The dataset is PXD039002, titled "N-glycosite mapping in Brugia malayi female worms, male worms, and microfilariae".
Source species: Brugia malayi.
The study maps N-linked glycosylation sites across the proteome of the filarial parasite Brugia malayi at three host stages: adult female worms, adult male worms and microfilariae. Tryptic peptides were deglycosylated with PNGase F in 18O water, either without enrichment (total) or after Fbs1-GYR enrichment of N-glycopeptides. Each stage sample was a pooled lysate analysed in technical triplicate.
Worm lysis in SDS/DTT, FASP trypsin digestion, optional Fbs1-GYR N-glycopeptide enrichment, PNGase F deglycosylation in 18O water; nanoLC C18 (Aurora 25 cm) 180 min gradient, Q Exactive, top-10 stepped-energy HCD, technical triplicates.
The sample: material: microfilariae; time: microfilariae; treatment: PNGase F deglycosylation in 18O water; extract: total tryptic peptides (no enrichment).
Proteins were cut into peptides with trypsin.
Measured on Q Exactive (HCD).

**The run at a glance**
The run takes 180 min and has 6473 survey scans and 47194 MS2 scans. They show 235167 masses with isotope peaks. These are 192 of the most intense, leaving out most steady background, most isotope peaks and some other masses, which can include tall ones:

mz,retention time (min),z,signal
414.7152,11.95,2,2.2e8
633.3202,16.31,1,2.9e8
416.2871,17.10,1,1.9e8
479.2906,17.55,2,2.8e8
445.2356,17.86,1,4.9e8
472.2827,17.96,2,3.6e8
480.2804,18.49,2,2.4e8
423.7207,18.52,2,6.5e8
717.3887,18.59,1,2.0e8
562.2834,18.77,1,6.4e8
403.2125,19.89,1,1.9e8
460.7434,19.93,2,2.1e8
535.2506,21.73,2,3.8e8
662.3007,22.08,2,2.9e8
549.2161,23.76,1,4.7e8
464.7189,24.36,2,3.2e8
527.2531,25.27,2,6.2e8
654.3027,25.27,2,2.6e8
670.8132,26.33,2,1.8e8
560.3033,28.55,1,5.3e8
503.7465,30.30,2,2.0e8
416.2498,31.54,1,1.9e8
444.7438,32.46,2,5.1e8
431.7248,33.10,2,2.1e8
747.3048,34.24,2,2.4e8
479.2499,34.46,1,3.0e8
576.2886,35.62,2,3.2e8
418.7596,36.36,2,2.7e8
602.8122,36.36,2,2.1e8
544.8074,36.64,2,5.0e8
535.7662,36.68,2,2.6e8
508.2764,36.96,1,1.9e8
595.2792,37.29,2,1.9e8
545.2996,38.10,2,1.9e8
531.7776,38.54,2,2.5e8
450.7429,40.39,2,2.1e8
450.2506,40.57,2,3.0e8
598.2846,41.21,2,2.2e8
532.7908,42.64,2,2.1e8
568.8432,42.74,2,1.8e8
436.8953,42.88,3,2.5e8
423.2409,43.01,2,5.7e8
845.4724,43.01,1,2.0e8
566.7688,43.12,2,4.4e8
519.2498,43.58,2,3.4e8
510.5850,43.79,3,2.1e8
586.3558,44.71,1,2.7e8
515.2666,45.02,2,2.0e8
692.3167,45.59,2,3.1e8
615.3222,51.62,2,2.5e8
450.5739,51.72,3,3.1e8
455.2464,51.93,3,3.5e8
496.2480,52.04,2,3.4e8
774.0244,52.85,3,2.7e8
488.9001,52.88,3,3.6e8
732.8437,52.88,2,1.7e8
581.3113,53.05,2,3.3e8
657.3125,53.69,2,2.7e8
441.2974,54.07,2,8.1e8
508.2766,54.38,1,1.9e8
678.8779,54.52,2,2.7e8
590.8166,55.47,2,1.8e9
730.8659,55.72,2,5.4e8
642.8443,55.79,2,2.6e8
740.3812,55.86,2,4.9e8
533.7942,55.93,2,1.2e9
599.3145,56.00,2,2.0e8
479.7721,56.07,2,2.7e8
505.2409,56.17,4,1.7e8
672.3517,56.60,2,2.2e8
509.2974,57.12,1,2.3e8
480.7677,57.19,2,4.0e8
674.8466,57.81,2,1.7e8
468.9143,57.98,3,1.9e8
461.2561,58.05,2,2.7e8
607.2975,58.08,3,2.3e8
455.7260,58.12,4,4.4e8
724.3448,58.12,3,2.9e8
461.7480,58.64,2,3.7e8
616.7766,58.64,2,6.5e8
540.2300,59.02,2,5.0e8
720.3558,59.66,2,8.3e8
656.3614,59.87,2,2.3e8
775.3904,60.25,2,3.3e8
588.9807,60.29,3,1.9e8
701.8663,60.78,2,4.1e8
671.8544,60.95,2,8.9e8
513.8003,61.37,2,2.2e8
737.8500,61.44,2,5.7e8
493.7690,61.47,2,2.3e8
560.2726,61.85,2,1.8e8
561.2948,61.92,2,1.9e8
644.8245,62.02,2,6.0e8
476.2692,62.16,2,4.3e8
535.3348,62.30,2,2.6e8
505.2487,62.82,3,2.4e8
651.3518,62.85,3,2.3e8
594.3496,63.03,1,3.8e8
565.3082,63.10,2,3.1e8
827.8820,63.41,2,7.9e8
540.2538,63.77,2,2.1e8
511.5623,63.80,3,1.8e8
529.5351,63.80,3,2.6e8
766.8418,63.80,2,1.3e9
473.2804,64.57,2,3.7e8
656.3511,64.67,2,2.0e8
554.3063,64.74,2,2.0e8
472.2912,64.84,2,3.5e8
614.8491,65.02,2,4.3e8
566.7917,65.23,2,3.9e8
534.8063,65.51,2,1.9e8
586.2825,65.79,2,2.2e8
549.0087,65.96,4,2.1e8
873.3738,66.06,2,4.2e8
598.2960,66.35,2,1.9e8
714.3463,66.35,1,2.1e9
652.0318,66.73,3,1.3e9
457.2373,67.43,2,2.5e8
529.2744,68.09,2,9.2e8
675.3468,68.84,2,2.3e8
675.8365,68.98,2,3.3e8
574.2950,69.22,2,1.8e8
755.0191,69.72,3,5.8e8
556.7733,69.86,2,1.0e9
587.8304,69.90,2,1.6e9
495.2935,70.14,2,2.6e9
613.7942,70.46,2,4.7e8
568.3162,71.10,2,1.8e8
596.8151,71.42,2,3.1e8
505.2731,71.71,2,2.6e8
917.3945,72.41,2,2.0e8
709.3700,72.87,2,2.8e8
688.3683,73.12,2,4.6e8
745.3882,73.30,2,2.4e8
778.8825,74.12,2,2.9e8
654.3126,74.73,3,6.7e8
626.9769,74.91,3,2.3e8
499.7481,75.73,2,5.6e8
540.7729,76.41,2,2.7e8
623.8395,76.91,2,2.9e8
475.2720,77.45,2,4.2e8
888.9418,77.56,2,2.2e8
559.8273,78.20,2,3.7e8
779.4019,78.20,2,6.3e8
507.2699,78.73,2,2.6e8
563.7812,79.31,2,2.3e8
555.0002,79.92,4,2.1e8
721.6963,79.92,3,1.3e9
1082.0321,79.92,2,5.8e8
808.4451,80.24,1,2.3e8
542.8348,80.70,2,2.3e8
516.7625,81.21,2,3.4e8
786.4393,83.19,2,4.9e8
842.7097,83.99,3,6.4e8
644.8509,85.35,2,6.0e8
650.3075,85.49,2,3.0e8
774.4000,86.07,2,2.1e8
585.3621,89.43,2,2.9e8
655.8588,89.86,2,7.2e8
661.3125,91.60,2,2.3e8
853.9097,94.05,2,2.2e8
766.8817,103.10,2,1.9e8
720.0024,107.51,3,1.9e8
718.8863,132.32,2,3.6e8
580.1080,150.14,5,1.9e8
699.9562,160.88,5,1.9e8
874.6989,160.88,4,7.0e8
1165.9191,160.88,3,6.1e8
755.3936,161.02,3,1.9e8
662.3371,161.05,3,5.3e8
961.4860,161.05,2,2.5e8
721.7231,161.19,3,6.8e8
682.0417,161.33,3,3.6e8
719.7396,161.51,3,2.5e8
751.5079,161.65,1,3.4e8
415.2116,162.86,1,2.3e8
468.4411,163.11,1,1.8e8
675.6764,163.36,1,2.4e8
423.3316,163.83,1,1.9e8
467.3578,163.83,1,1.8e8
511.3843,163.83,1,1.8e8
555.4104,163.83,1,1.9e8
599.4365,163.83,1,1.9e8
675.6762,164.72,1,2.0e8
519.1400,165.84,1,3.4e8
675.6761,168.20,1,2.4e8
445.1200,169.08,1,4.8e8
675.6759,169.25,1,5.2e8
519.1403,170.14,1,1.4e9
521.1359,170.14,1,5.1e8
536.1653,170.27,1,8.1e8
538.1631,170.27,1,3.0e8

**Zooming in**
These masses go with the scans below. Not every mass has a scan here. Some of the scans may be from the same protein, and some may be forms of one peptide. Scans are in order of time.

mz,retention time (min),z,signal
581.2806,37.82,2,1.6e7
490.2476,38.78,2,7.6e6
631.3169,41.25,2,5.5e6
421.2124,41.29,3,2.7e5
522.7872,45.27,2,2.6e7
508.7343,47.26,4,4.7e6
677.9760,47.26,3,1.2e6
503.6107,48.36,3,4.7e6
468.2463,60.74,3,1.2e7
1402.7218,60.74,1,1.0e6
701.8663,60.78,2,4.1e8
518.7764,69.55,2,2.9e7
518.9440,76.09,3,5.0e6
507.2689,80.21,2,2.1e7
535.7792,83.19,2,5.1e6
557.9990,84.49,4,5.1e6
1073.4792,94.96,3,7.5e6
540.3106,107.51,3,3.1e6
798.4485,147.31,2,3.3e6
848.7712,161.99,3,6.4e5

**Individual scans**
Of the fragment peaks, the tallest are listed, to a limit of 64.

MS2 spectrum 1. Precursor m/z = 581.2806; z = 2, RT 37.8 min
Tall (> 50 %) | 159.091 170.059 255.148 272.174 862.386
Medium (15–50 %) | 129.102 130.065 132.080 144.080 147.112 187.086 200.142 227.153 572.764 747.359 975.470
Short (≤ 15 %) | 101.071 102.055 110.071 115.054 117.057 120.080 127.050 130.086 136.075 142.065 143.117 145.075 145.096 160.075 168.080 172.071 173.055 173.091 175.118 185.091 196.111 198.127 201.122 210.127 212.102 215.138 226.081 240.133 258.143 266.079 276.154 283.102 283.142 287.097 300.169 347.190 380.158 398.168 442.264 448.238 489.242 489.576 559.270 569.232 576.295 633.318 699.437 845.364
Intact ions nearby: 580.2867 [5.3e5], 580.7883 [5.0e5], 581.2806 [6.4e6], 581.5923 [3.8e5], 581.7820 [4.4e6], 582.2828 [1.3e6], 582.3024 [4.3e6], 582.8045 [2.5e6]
Interpreted peaks: y1 +K = 147.11, y2 +E = 276.15, y3 +A = 347.19, y4 +T = 448.24, y5 +Q = 576.30, y7 +GN = 747.36, y8 +D = 862.39, y9 +L = 975.47, b2 +WL = 300.17, y1-H2O = 129.10, y1-NH3 = 130.09, y2-H2O = 258.14, y5-NH3 = 559.27, y8-NH3 = 845.36, b5-NH3 = 569.23, a2 = 272.17, precursor-NH3^2 = 572.76, int. TA-CO = 145.10, int. GN = 172.07, int. DG = 173.06, int. TA = 173.09, int. DGN = 287.10, Q immonium = 101.07, E immonium = 102.06, W immonium = 159.09
Match: WLDGNQTAEK, 0.99

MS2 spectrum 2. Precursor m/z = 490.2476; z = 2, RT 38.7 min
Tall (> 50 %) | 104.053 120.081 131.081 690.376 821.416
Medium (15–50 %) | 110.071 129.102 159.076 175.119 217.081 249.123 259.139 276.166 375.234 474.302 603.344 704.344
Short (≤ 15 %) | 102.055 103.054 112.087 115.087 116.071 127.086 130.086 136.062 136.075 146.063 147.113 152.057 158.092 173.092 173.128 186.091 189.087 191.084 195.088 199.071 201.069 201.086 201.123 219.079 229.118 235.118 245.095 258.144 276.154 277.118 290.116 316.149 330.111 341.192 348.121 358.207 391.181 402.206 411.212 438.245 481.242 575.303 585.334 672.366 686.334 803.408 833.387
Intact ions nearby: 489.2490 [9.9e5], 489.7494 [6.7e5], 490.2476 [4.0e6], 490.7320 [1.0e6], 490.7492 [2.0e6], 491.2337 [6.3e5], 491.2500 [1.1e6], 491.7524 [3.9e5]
Interpreted peaks: y1 +R = 175.12, y2 +T = 276.17, y3 +V = 375.23, y4 +V = 474.30, y5 +E = 603.34, y6 +S = 690.38, y7 +M = 821.42, y7^2 = 411.21, b2 +SA = 159.08, b3 +M = 290.12, y1-NH3 = 158.09, y2-NH3 = 259.14, y3-NH3 = 358.21, y5-H2O = 585.33, y6-H2O = 672.37, y7-H2O = 803.41, y7-H2O^2 = 402.21, a2 = 131.08, precursor-H2O^2 = 481.24, int. VT-CO = 173.13, int. SE-CO = 189.09, int. MS-CO = 191.08, int. SE-H2O = 199.07, int. MS-H2O = 201.07, int. VT = 201.12, int. SE = 217.08, int. MS = 219.08, int. EV = 229.12, int. SEV = 316.15, int. MSE-H2O = 330.11, int. MSE = 348.12, E immonium = 102.06, M immonium = 104.05, R-NH3 immonium = 112.09
Match: SAMSEVVTR, 0.99

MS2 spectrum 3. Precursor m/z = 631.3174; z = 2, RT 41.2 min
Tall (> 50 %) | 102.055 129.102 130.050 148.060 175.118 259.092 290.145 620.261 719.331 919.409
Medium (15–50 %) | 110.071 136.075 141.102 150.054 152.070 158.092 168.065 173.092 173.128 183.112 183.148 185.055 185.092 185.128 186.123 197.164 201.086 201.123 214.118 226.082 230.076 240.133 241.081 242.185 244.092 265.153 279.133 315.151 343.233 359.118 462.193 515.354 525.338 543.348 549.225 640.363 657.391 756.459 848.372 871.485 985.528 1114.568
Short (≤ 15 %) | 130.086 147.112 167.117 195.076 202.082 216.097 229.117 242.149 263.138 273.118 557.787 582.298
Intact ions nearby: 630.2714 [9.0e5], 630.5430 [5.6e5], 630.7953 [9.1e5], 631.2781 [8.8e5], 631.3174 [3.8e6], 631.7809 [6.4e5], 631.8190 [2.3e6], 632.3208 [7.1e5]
Interpreted peaks: y1 +E = 148.06, b2 +KL = 242.19, b3 +T = 343.23, b5 +TV = 543.35, b6 +N = 657.39, b7 +V = 756.46, b8 +D = 871.49, b9 +N = 985.53, b10 +E = 1114.57, b10^2 = 557.79, y1-H2O = 130.05, y2-H2O = 259.09, b5-H2O = 525.34, b6-NH3 = 640.36, a5 = 515.35, int. DNE = 359.12, E immonium = 102.06
Match: KLTTVNVDNEE, 0.99

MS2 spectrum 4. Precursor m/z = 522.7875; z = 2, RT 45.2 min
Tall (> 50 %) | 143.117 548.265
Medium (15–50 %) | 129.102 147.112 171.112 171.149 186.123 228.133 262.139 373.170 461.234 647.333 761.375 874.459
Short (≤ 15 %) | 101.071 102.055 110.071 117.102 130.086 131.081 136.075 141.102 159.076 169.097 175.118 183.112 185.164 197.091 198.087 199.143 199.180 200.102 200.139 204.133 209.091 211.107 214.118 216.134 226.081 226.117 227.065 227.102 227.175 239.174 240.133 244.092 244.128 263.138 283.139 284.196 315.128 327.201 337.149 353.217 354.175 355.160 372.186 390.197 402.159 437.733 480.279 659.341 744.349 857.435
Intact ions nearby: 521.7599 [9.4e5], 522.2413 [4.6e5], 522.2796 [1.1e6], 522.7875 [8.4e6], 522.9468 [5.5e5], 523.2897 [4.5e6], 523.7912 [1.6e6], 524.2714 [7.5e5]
Interpreted peaks: y1 +K = 147.11, y2 +D = 262.14, y3 +Q = 390.20, y4 +A = 461.23, y5 +S = 548.27, y6 +V = 647.33, y7 +N = 761.38, y8 +L = 874.46, y8^2 = 437.73, b2 +GI = 171.11, b3 +L = 284.20, y1-H2O = 129.10, y1-NH3 = 130.09, y2-H2O = 244.13, y3-H2O = 372.19, y3-NH3 = 373.17, y7-NH3 = 744.35, y8-NH3 = 857.44, b5-NH3 = 480.28, a2 = 143.12, int. SA-CO = 131.08, int. SA = 159.08, int. NV-CO = 186.12, int. IL-CO = 199.18, int. AQ = 200.10, int. LN-CO = 200.14, int. NV = 214.12, int. IL = 227.18, int. LN = 228.13, int. QD = 244.09, int. AQD = 315.13, int. LNV = 327.20, int. SAQD = 402.16, Q immonium = 101.07
Match: GILNVSAQDK, 0.99

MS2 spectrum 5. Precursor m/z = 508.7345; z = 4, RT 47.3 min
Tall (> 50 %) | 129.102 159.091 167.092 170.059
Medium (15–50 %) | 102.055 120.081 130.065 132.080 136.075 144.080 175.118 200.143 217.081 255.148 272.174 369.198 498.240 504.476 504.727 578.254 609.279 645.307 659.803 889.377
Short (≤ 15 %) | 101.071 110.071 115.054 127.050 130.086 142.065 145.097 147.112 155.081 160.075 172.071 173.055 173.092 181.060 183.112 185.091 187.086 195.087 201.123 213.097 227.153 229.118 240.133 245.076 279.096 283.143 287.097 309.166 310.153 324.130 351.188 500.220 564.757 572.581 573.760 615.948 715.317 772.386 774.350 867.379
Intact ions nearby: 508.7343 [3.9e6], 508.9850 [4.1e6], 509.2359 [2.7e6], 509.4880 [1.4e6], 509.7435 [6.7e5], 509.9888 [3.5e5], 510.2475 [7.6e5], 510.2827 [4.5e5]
Interpreted peaks: y1 +R = 175.12, y2 +H[Carbamidomethyl] = 369.20, y3 +E = 498.24, y4 +F = 645.31, y5 +E = 774.35, y6 +D = 889.38, y8^2 +EK = 573.76, y9^2 +A = 609.28, y10^2 +T = 659.80, y14^3 = 578.25, y15^3 +L = 615.95, y2-H2O = 351.19, y8-H2O^2 = 564.76, y11-NH3^2 = 715.32, a2 = 272.17, precursor-NH3^4 = 504.48, int. DGN = 287.10, Q immonium = 101.07, E immonium = 102.06, H immonium = 110.07, F immonium = 120.08, W immonium = 159.09, precursor-NH3^4+i = 504.73
Match: WLDGNQTAEKDEFEH[Carbamidomethyl]R, 0.90

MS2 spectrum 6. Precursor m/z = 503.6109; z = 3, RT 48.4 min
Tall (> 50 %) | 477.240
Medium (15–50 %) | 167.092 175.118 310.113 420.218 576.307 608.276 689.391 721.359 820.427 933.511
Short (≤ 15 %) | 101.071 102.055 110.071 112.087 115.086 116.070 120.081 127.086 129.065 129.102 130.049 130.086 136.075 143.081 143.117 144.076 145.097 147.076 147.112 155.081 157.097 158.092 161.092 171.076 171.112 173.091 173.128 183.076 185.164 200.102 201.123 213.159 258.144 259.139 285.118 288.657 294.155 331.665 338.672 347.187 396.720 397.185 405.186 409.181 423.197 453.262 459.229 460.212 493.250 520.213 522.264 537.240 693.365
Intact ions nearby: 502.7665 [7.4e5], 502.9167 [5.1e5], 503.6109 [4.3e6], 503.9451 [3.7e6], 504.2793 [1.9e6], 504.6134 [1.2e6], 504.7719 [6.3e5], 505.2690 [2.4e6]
Interpreted peaks: y1 +R = 175.12, y4 +GST = 420.22, y5 +G = 477.24, y6 +V = 576.31, y6^2 = 288.66, y7 +L = 689.39, b2 +AQ = 200.10, b4 +VH[Carbamidomethyl] = 493.25, b5 +D = 608.28, b6 +I = 721.36, b7 +V = 820.43, b8 +L = 933.51, y1-NH3 = 158.09, y2-NH3 = 259.14, y5-H2O = 459.23, y5-NH3 = 460.21, b2-NH3 = 183.08, a6 = 693.37, int. VG-CO = 129.10, int. VG = 157.10, int. IV-CO = 185.16, int. IV = 213.16, int. VH[Carbamidomethyl] = 294.16, int. H[Carbamidomethyl]D = 310.11, int. VH[Carbamidomethyl]D = 409.18, int. H[Carbamidomethyl]DI = 423.20, int. VH[Carbamidomethyl]DI = 522.26, int. QVH[Carbamidomethyl]D = 537.24, Q immonium = 101.07, H immonium = 110.07, R-NH3 immonium = 112.09
Match: AQVH[Carbamidomethyl]DIVLVGGSTR, 0.70 / something else, 0.30

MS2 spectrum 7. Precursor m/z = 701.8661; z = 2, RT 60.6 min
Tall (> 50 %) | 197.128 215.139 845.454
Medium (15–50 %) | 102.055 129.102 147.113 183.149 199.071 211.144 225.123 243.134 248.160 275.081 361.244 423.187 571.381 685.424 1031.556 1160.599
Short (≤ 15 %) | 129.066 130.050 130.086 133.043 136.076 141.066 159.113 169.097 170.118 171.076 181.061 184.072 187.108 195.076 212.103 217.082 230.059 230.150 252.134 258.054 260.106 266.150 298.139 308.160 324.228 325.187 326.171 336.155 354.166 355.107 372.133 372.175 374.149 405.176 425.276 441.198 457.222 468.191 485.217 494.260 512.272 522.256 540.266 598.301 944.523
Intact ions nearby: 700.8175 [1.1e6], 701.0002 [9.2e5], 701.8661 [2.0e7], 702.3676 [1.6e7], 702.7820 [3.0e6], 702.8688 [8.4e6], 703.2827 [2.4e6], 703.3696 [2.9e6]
Interpreted peaks: y1 +K = 147.11, y2 +T = 248.16, y3 +I = 361.24, y5 +PI = 571.38, y6 +N = 685.42, y7 +C[Carbamidomethyl] = 845.45, y8 +V = 944.52, y9 +S = 1031.56, y10 +E = 1160.60, b2 +EL = 243.13, b3 +E = 372.18, y1-H2O = 129.10, y1-NH3 = 130.09, y2-H2O = 230.15, b2-H2O = 225.12, b3-H2O = 354.17, b4-H2O = 441.20, b5-H2O = 540.27, a1 = 102.06, a2 = 215.14, int. SV-CO = 159.11, int. SV-H2O = 169.10, int. PI-CO = 183.15, int. SV = 187.11, int. ES-H2O = 199.07, int. PI = 211.14, int. NP = 212.10, int. ES = 217.08, int. VC[Carbamidomethyl] = 260.11, int. C[Carbamidomethyl]N = 275.08, int. PII = 324.23, int. NPI = 325.19, int. C[Carbamidomethyl]NP = 372.13, int. VC[Carbamidomethyl]N = 374.15, int. PIIT = 425.28, int. C[Carbamidomethyl]NPI = 485.22, C(cam) immonium = 133.04
Match: ELESVC[Carbamidomethyl]NPIITK, 0.99

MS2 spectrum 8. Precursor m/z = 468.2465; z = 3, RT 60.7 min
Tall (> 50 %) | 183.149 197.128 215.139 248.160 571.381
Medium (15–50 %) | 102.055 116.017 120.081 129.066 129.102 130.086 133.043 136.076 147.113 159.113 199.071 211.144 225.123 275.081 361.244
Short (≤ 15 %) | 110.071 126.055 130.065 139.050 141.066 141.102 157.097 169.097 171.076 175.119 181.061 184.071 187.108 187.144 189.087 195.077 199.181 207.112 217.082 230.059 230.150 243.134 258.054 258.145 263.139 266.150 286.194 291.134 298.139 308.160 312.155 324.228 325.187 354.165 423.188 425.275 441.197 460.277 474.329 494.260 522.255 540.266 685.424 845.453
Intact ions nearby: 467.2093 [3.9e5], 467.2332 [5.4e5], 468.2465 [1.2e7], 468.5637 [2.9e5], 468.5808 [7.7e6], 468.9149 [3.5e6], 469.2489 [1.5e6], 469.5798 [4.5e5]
Same neutral mass as scan 7, in a different charge state and at about the same time. Recurring here: that scan's b2, y1, y2, y3, y5, y6 and y7.
Interpreted peaks: y1 +K = 147.11, y2 +T = 248.16, y3 +I = 361.24, y4 +I = 474.33, y5 +P = 571.38, y5^2 = 286.19, y6 +N = 685.42, y7 +C[Carbamidomethyl] = 845.45, b2 +EL = 243.13, y1-H2O = 129.10, y1-NH3 = 130.09, y2-H2O = 230.15, b2-H2O = 225.12, b3-H2O = 354.17, b4-H2O = 441.20, b5-H2O = 540.27, a1 = 102.06, a2 = 215.14, int. PII = 324.23, int. NPI = 325.19, int. PIIT = 425.28, C(cam) immonium = 133.04
Match: ELESVC[Carbamidomethyl]NPIITK, 0.99

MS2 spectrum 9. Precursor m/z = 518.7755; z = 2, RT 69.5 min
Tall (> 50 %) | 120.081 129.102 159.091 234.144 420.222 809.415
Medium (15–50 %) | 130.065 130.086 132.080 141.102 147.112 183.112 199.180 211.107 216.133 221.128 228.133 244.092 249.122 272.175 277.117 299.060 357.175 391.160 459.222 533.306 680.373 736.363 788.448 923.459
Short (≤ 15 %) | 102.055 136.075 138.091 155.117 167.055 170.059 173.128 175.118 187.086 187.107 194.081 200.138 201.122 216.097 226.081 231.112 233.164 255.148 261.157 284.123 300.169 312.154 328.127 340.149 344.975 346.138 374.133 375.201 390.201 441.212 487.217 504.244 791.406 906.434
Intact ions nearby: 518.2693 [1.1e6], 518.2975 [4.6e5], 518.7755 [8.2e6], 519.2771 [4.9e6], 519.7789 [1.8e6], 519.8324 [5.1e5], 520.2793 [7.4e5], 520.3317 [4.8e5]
Interpreted peaks: y1 +K = 147.11, y2 +S = 234.14, y3 +W = 420.22, y4 +L = 533.31, y5 +F = 680.37, y6 +E = 809.42, y7 +N = 923.46, b2 +LN = 228.13, b3 +E = 357.18, b4 +F = 504.24, y1-H2O = 129.10, y1-NH3 = 130.09, y2-H2O = 216.13, y6-H2O = 791.41, y7-NH3 = 906.43, b2-NH3 = 211.11, b3-NH3 = 340.15, b4-NH3 = 487.22, a2 = 200.14, int. NE-CO = 216.10, int. NE-H2O = 226.08, int. FL-CO = 233.16, int. NE = 244.09, int. EF-CO = 249.12, int. FL = 261.16, int. LW-CO = 272.18, int. EF = 277.12, int. LW = 300.17, int. EFL = 390.20, int. NEF = 391.16, E immonium = 102.06, F immonium = 120.08, W immonium = 159.09
Match: LNEFLWSK, 0.99

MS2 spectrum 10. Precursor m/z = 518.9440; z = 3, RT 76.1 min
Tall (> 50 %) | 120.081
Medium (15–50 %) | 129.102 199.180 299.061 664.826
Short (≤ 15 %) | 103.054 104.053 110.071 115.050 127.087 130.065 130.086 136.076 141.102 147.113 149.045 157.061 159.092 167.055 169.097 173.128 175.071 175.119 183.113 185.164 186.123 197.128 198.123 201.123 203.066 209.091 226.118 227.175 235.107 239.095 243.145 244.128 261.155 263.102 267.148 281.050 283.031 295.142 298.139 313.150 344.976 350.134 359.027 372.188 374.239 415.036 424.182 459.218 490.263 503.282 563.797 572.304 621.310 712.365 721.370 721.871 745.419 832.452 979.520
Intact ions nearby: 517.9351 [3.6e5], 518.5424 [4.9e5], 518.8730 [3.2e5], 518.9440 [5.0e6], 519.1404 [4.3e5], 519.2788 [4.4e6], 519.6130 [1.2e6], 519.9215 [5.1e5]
Interpreted peaks: y1 +K = 147.11, y2 +N = 261.16, y3 +L = 374.24, y4 +E = 503.28, y6 +GK[Carbamidomethyl] = 745.42, y7 +S = 832.45, y8 +F = 979.52, y8^2 = 490.26, y9^2 +F = 563.80, y10^2 +D = 621.31, y11^2 +S = 664.83, y12^2 +L = 721.37, b2 +LL = 227.18, y1-H2O = 129.10, y1-NH3 = 130.09, y2-H2O = 243.15, y2-NH3 = 244.13, y12-H2O^2 = 712.37, a2 = 199.18, int. LS-CO = 173.13, int. SD-CO = 175.07, int. LS-H2O = 183.11, int. LS = 201.12, int. SD = 203.07, int. FS = 235.11, int. DF = 263.10, int. FF-CO = 267.15, int. FF = 295.14, int. SDF = 350.13, int. GK[Carbamidomethyl]E = 372.19, int. SGK[Carbamidomethyl]E = 459.22, F immonium = 120.08, y12^2+i = 721.87
Match: LLSDFFSGK[Carbamidomethyl]ELNK, 0.70 / something else, 0.30

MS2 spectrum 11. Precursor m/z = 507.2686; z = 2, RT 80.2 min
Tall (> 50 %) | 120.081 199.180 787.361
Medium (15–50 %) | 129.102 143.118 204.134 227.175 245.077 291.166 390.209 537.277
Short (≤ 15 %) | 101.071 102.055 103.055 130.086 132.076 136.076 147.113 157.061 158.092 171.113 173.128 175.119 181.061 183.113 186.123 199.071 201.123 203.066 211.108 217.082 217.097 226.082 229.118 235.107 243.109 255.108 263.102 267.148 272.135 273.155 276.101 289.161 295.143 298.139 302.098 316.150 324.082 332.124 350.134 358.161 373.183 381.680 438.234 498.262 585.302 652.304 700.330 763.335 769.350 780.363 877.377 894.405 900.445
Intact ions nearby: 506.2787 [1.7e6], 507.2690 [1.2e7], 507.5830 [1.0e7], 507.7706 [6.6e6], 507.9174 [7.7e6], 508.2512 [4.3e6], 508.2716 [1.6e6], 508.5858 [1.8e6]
Interpreted peaks: y1 +K = 147.11, y2 +G = 204.13, y3 +S = 291.17, y4 +F = 438.23, y5 +F = 585.30, y6 +D = 700.33, y7 +S = 787.36, y8 +L = 900.45, b2 +LL = 227.18, y1-H2O = 129.10, y1-NH3 = 130.09, y2-H2O = 186.12, y3-H2O = 273.16, y4-NH3^2 = 211.11, y7-H2O = 769.35, a2 = 199.18, precursor-H2O^2 = 498.26, int. LS-CO = 173.13, int. LS-H2O = 183.11, int. LS = 201.12, int. SD = 203.07, int. FS-H2O = 217.10, int. FS = 235.11, int. DF = 263.10, int. FF-CO = 267.15, int. FF = 295.14, int. LSD-H2O = 298.14, int. LSD = 316.15, int. SDF-H2O = 332.12, int. SDF = 350.13, F immonium = 120.08
Match: LLSDFFSGK, 0.99

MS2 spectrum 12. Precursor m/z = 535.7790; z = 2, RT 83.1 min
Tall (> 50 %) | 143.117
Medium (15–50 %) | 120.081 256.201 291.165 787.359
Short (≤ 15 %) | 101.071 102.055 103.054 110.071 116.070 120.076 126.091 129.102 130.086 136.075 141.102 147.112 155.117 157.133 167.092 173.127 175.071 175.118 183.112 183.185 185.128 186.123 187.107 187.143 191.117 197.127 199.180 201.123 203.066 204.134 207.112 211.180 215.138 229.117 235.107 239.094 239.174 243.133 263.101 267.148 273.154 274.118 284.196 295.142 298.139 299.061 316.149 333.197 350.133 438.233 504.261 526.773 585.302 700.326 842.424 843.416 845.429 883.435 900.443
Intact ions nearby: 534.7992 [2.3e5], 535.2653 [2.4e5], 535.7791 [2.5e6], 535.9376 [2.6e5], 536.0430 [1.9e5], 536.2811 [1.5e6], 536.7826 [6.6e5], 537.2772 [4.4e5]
Against scan 11, the neutral mass is about 57.02 Da heavier. Shared peaks include that scan's y1, y2, y3, y4, y5, y6, y7 and y8. Moved by the same mass: scan 11's b2 to 284.20.
Interpreted peaks: y1 +K = 147.11, y2 +G = 204.13, y3 +S = 291.17, y4 +F = 438.23, y5 +F = 585.30, y6 +D = 700.33, y7 +S = 787.36, y8 +L = 900.44, b2 +[Carbamidomethyl]-LL = 284.20, y1-H2O = 129.10, y1-NH3 = 130.09, y2-H2O = 186.12, y2-NH3 = 187.11, y3-H2O = 273.15, a1 = 143.12, a2 = 256.20, precursor-H2O^2 = 526.77, int. LS-CO = 173.13, int. SD-CO = 175.07, int. LS-H2O = 183.11, int. LS = 201.12, int. SD = 203.07, int. FS-CO = 207.11, int. FS = 235.11, int. DF = 263.10, int. FF-CO = 267.15, int. FF = 295.14, int. LSD-H2O = 298.14, int. LSD = 316.15, int. SDF = 350.13, F immonium = 120.08
Match: [Carbamidomethyl]-LLSDFFSGK, 0.90

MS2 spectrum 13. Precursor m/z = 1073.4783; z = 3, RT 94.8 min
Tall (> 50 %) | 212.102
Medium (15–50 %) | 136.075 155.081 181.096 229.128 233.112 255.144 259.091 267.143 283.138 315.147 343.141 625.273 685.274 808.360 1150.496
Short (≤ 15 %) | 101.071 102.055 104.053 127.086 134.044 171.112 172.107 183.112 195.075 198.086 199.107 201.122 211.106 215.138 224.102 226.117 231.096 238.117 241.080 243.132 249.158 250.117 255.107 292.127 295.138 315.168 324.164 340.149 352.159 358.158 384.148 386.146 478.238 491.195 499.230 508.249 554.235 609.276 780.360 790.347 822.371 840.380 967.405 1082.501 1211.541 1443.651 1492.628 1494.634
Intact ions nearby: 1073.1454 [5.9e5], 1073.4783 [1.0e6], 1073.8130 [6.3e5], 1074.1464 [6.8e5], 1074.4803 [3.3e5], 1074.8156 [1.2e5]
Interpreted peaks: y1 +D = 134.04, y2 +V = 233.11, y4 +EE = 491.20, y16 = 1443.65, b8 = 808.36, b12 = 1150.50, b16 = 1492.63, b8-H2O = 790.35, a2 = 249.16, Q immonium = 101.07, E immonium = 102.06, M immonium = 104.05, Y immonium = 136.08
Match: LYQSAGGMPGGMPGGMPGGAPGAGSTGGGPTIEEVD picked at isotope +1, 0.60 / something else, 0.40

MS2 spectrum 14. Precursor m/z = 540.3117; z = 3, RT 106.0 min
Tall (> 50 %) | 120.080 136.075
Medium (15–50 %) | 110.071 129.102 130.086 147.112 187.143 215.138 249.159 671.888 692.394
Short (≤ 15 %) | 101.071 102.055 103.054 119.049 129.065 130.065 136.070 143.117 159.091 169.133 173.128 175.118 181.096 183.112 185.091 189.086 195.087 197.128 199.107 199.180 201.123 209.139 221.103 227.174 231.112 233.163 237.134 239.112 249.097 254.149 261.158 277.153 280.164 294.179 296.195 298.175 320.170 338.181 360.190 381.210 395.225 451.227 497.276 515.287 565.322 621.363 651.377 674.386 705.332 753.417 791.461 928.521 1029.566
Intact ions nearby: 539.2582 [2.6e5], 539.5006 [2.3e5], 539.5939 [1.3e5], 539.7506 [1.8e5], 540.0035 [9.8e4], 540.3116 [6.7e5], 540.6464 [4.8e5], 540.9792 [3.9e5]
Interpreted peaks: y1 +K = 147.11, y2 +F = 294.18, y3 +T = 395.23, y5^2 +VT = 298.18, y6 +P = 692.39, y7 +V = 791.46, y8 +H = 928.52, y9 +T = 1029.57, y9^2 = 515.29, y11^2 +LV = 621.36, y12^2 +T = 671.89, y13^2 +Y = 753.42, b2 +LY = 277.15, y1-H2O = 129.10, y1-NH3 = 130.09, y6-H2O = 674.39, b3-H2O = 360.19, a2 = 249.16, int. VP-CO = 169.13, int. VT-CO = 173.13, int. VT-H2O = 183.11, int. TL-CO = 187.14, int. VP = 197.13, int. VT = 201.12, int. HV-CO = 209.14, int. TL = 215.14, int. TH-H2O = 221.10, int. HV = 237.13, int. TH = 239.11, int. VPV = 296.20, int. VTH-H2O = 320.17, int. VTH = 338.18, H immonium = 110.07, F immonium = 120.08, Y immonium = 136.08
Match: LYTLVTHVPVTTFK, 0.99

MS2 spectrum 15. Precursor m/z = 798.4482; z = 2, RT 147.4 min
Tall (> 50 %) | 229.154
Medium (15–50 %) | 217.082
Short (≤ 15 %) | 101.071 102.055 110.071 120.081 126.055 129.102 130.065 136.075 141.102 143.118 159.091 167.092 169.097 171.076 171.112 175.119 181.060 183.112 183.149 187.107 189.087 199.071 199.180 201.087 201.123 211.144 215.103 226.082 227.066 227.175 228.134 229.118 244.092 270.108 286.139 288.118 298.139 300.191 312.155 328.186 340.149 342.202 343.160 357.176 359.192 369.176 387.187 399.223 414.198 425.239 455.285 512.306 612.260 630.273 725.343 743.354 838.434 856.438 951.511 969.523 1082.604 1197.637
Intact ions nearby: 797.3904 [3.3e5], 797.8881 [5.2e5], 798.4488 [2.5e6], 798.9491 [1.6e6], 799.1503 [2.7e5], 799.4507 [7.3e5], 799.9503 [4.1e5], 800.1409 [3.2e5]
Interpreted peaks: y2 +PL = 229.15, y3 +A = 300.19, b2 +SE = 217.08, b3 +A = 288.12, b4 +V = 387.19, b6 +QD = 630.27, b7 +L = 743.35, b8 +L = 856.44, b9 +L = 969.52, b10 +L = 1082.60, b11 +D = 1197.64, y2-H2O = 211.14, b2-H2O = 199.07, b3-H2O = 270.11, b4-H2O = 369.18, b6-H2O = 612.26, b7-H2O = 725.34, b8-H2O = 838.43, b9-H2O = 951.51, a2 = 189.09, a4 = 359.19, int. AP-CO = 141.10, int. AV-CO = 143.12, int. AP = 169.10, int. AV = 171.11, int. DV-CO = 187.11, int. LL-CO = 199.18, int. EA = 201.09, int. DL-CO = 201.12, int. DV = 215.10, int. LL = 227.18, int. VQ = 228.13, int. DL = 229.12, int. QD = 244.09, int. DVA = 286.14, int. LDV = 328.19, int. DLL = 342.20, int. VQD = 343.16, int. QDL = 357.18, int. LDVA = 399.22, int. AVQD = 414.20, int. DLLL = 455.29, Q immonium = 101.07, E immonium = 102.06
Match: SEAVQDLLLLDVAPL, 0.99

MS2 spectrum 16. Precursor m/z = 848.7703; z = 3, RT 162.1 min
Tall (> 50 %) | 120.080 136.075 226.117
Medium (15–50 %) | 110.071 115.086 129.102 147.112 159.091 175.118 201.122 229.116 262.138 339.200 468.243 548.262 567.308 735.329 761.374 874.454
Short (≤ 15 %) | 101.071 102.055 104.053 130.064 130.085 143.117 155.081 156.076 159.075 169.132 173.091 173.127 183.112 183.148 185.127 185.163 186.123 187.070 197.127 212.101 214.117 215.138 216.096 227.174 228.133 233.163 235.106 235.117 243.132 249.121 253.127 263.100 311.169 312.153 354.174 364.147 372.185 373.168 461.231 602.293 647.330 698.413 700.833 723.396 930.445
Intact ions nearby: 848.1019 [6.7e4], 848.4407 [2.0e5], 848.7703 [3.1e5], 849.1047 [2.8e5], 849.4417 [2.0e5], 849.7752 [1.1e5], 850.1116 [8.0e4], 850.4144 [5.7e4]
Interpreted peaks: y1 +K = 147.11, y2 +D = 262.14, y4 +AQ = 461.23, y5 +S = 548.26, y6 +V = 647.33, y7 +N = 761.37, y8 +L = 874.45, b7 = 723.40, y1-NH3 = 130.09, y3-H2O = 372.19, y3-NH3 = 373.17, a2 = 129.10, int. PQI = 339.20, int. TFD = 364.15, int. PQIE = 468.24, int. PQIEV = 567.31, Q immonium = 101.07, E immonium = 102.06, F immonium = 120.08
Match: GVPQIEVTFDIDANGILNVSAQDK picked at isotope +1, 0.75 / GVPQIEVTFDIDAN[Deamidated]GILNVSAQDK, 0.15
The extra dalton could be deamidation or an isotope peak.

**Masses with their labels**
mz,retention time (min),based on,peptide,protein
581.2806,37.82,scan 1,WLDGNQTAEK,HSP70
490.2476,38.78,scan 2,SAMSEVVTR,bma-rpl-31
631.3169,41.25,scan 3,KLTTVNVDNEE,bma-rpl-31
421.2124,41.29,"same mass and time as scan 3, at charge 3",KLTTVNVDNEE,bma-rpl-31
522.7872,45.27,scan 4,GILNVSAQDK,HSP70
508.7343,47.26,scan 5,WLDGNQTAEKDEFEH[Carbamidomethyl]R,HSP70
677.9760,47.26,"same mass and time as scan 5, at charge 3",WLDGNQTAEKDEFEH[Carbamidomethyl]R,HSP70
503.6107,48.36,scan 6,AQVH[Carbamidomethyl]DIVLVGGSTR (uncertain),"HSP70, if the peptide is right"
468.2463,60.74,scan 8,ELESVC[Carbamidomethyl]NPIITK,HSP70
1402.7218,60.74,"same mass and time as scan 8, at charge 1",ELESVC[Carbamidomethyl]NPIITK,HSP70
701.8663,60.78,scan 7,ELESVC[Carbamidomethyl]NPIITK,HSP70
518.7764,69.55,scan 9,LNEFLWSK,bma-rpl-31
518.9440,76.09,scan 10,LLSDFFSGK[Carbamidomethyl]ELNK (uncertain),"HSP70, if the peptide is right"
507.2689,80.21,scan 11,LLSDFFSGK,HSP70
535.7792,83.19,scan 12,[Carbamidomethyl]-LLSDFFSGK,HSP70
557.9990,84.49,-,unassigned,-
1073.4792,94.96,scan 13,LYQSAGGMPGGMPGGMPGGAPGAGSTGGGPTIEEVD picked at isotope +1 (uncertain),"HSP70, if the peptide is right"
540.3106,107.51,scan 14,LYTLVTHVPVTTFK,bma-rpl-31
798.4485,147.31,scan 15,SEAVQDLLLLDVAPL,HSP70
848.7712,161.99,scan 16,GVPQIEVTFDIDANGILNVSAQDK picked at isotope +1 (uncertain),HSP70

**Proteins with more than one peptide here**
- Scans 1, 4, 5, 7, 8, 11, 12, 15 and 16: 7 peptides of Heat shock 70 kDa protein (HSP70, P27541). These scans cover residues 348-356, 384-398, 469-492, 579-594 and 597-608 of its 644 residues. Scans 6, 10 and 13 may belong here too.
- Scans 2, 3, 9 and 14: 4 peptides of Large ribosomal subunit protein eL31 (bma-rpl-31, A0A1P6C8A8). These scans cover residues 39-47, 92-99 and 126-150 of its 150 residues.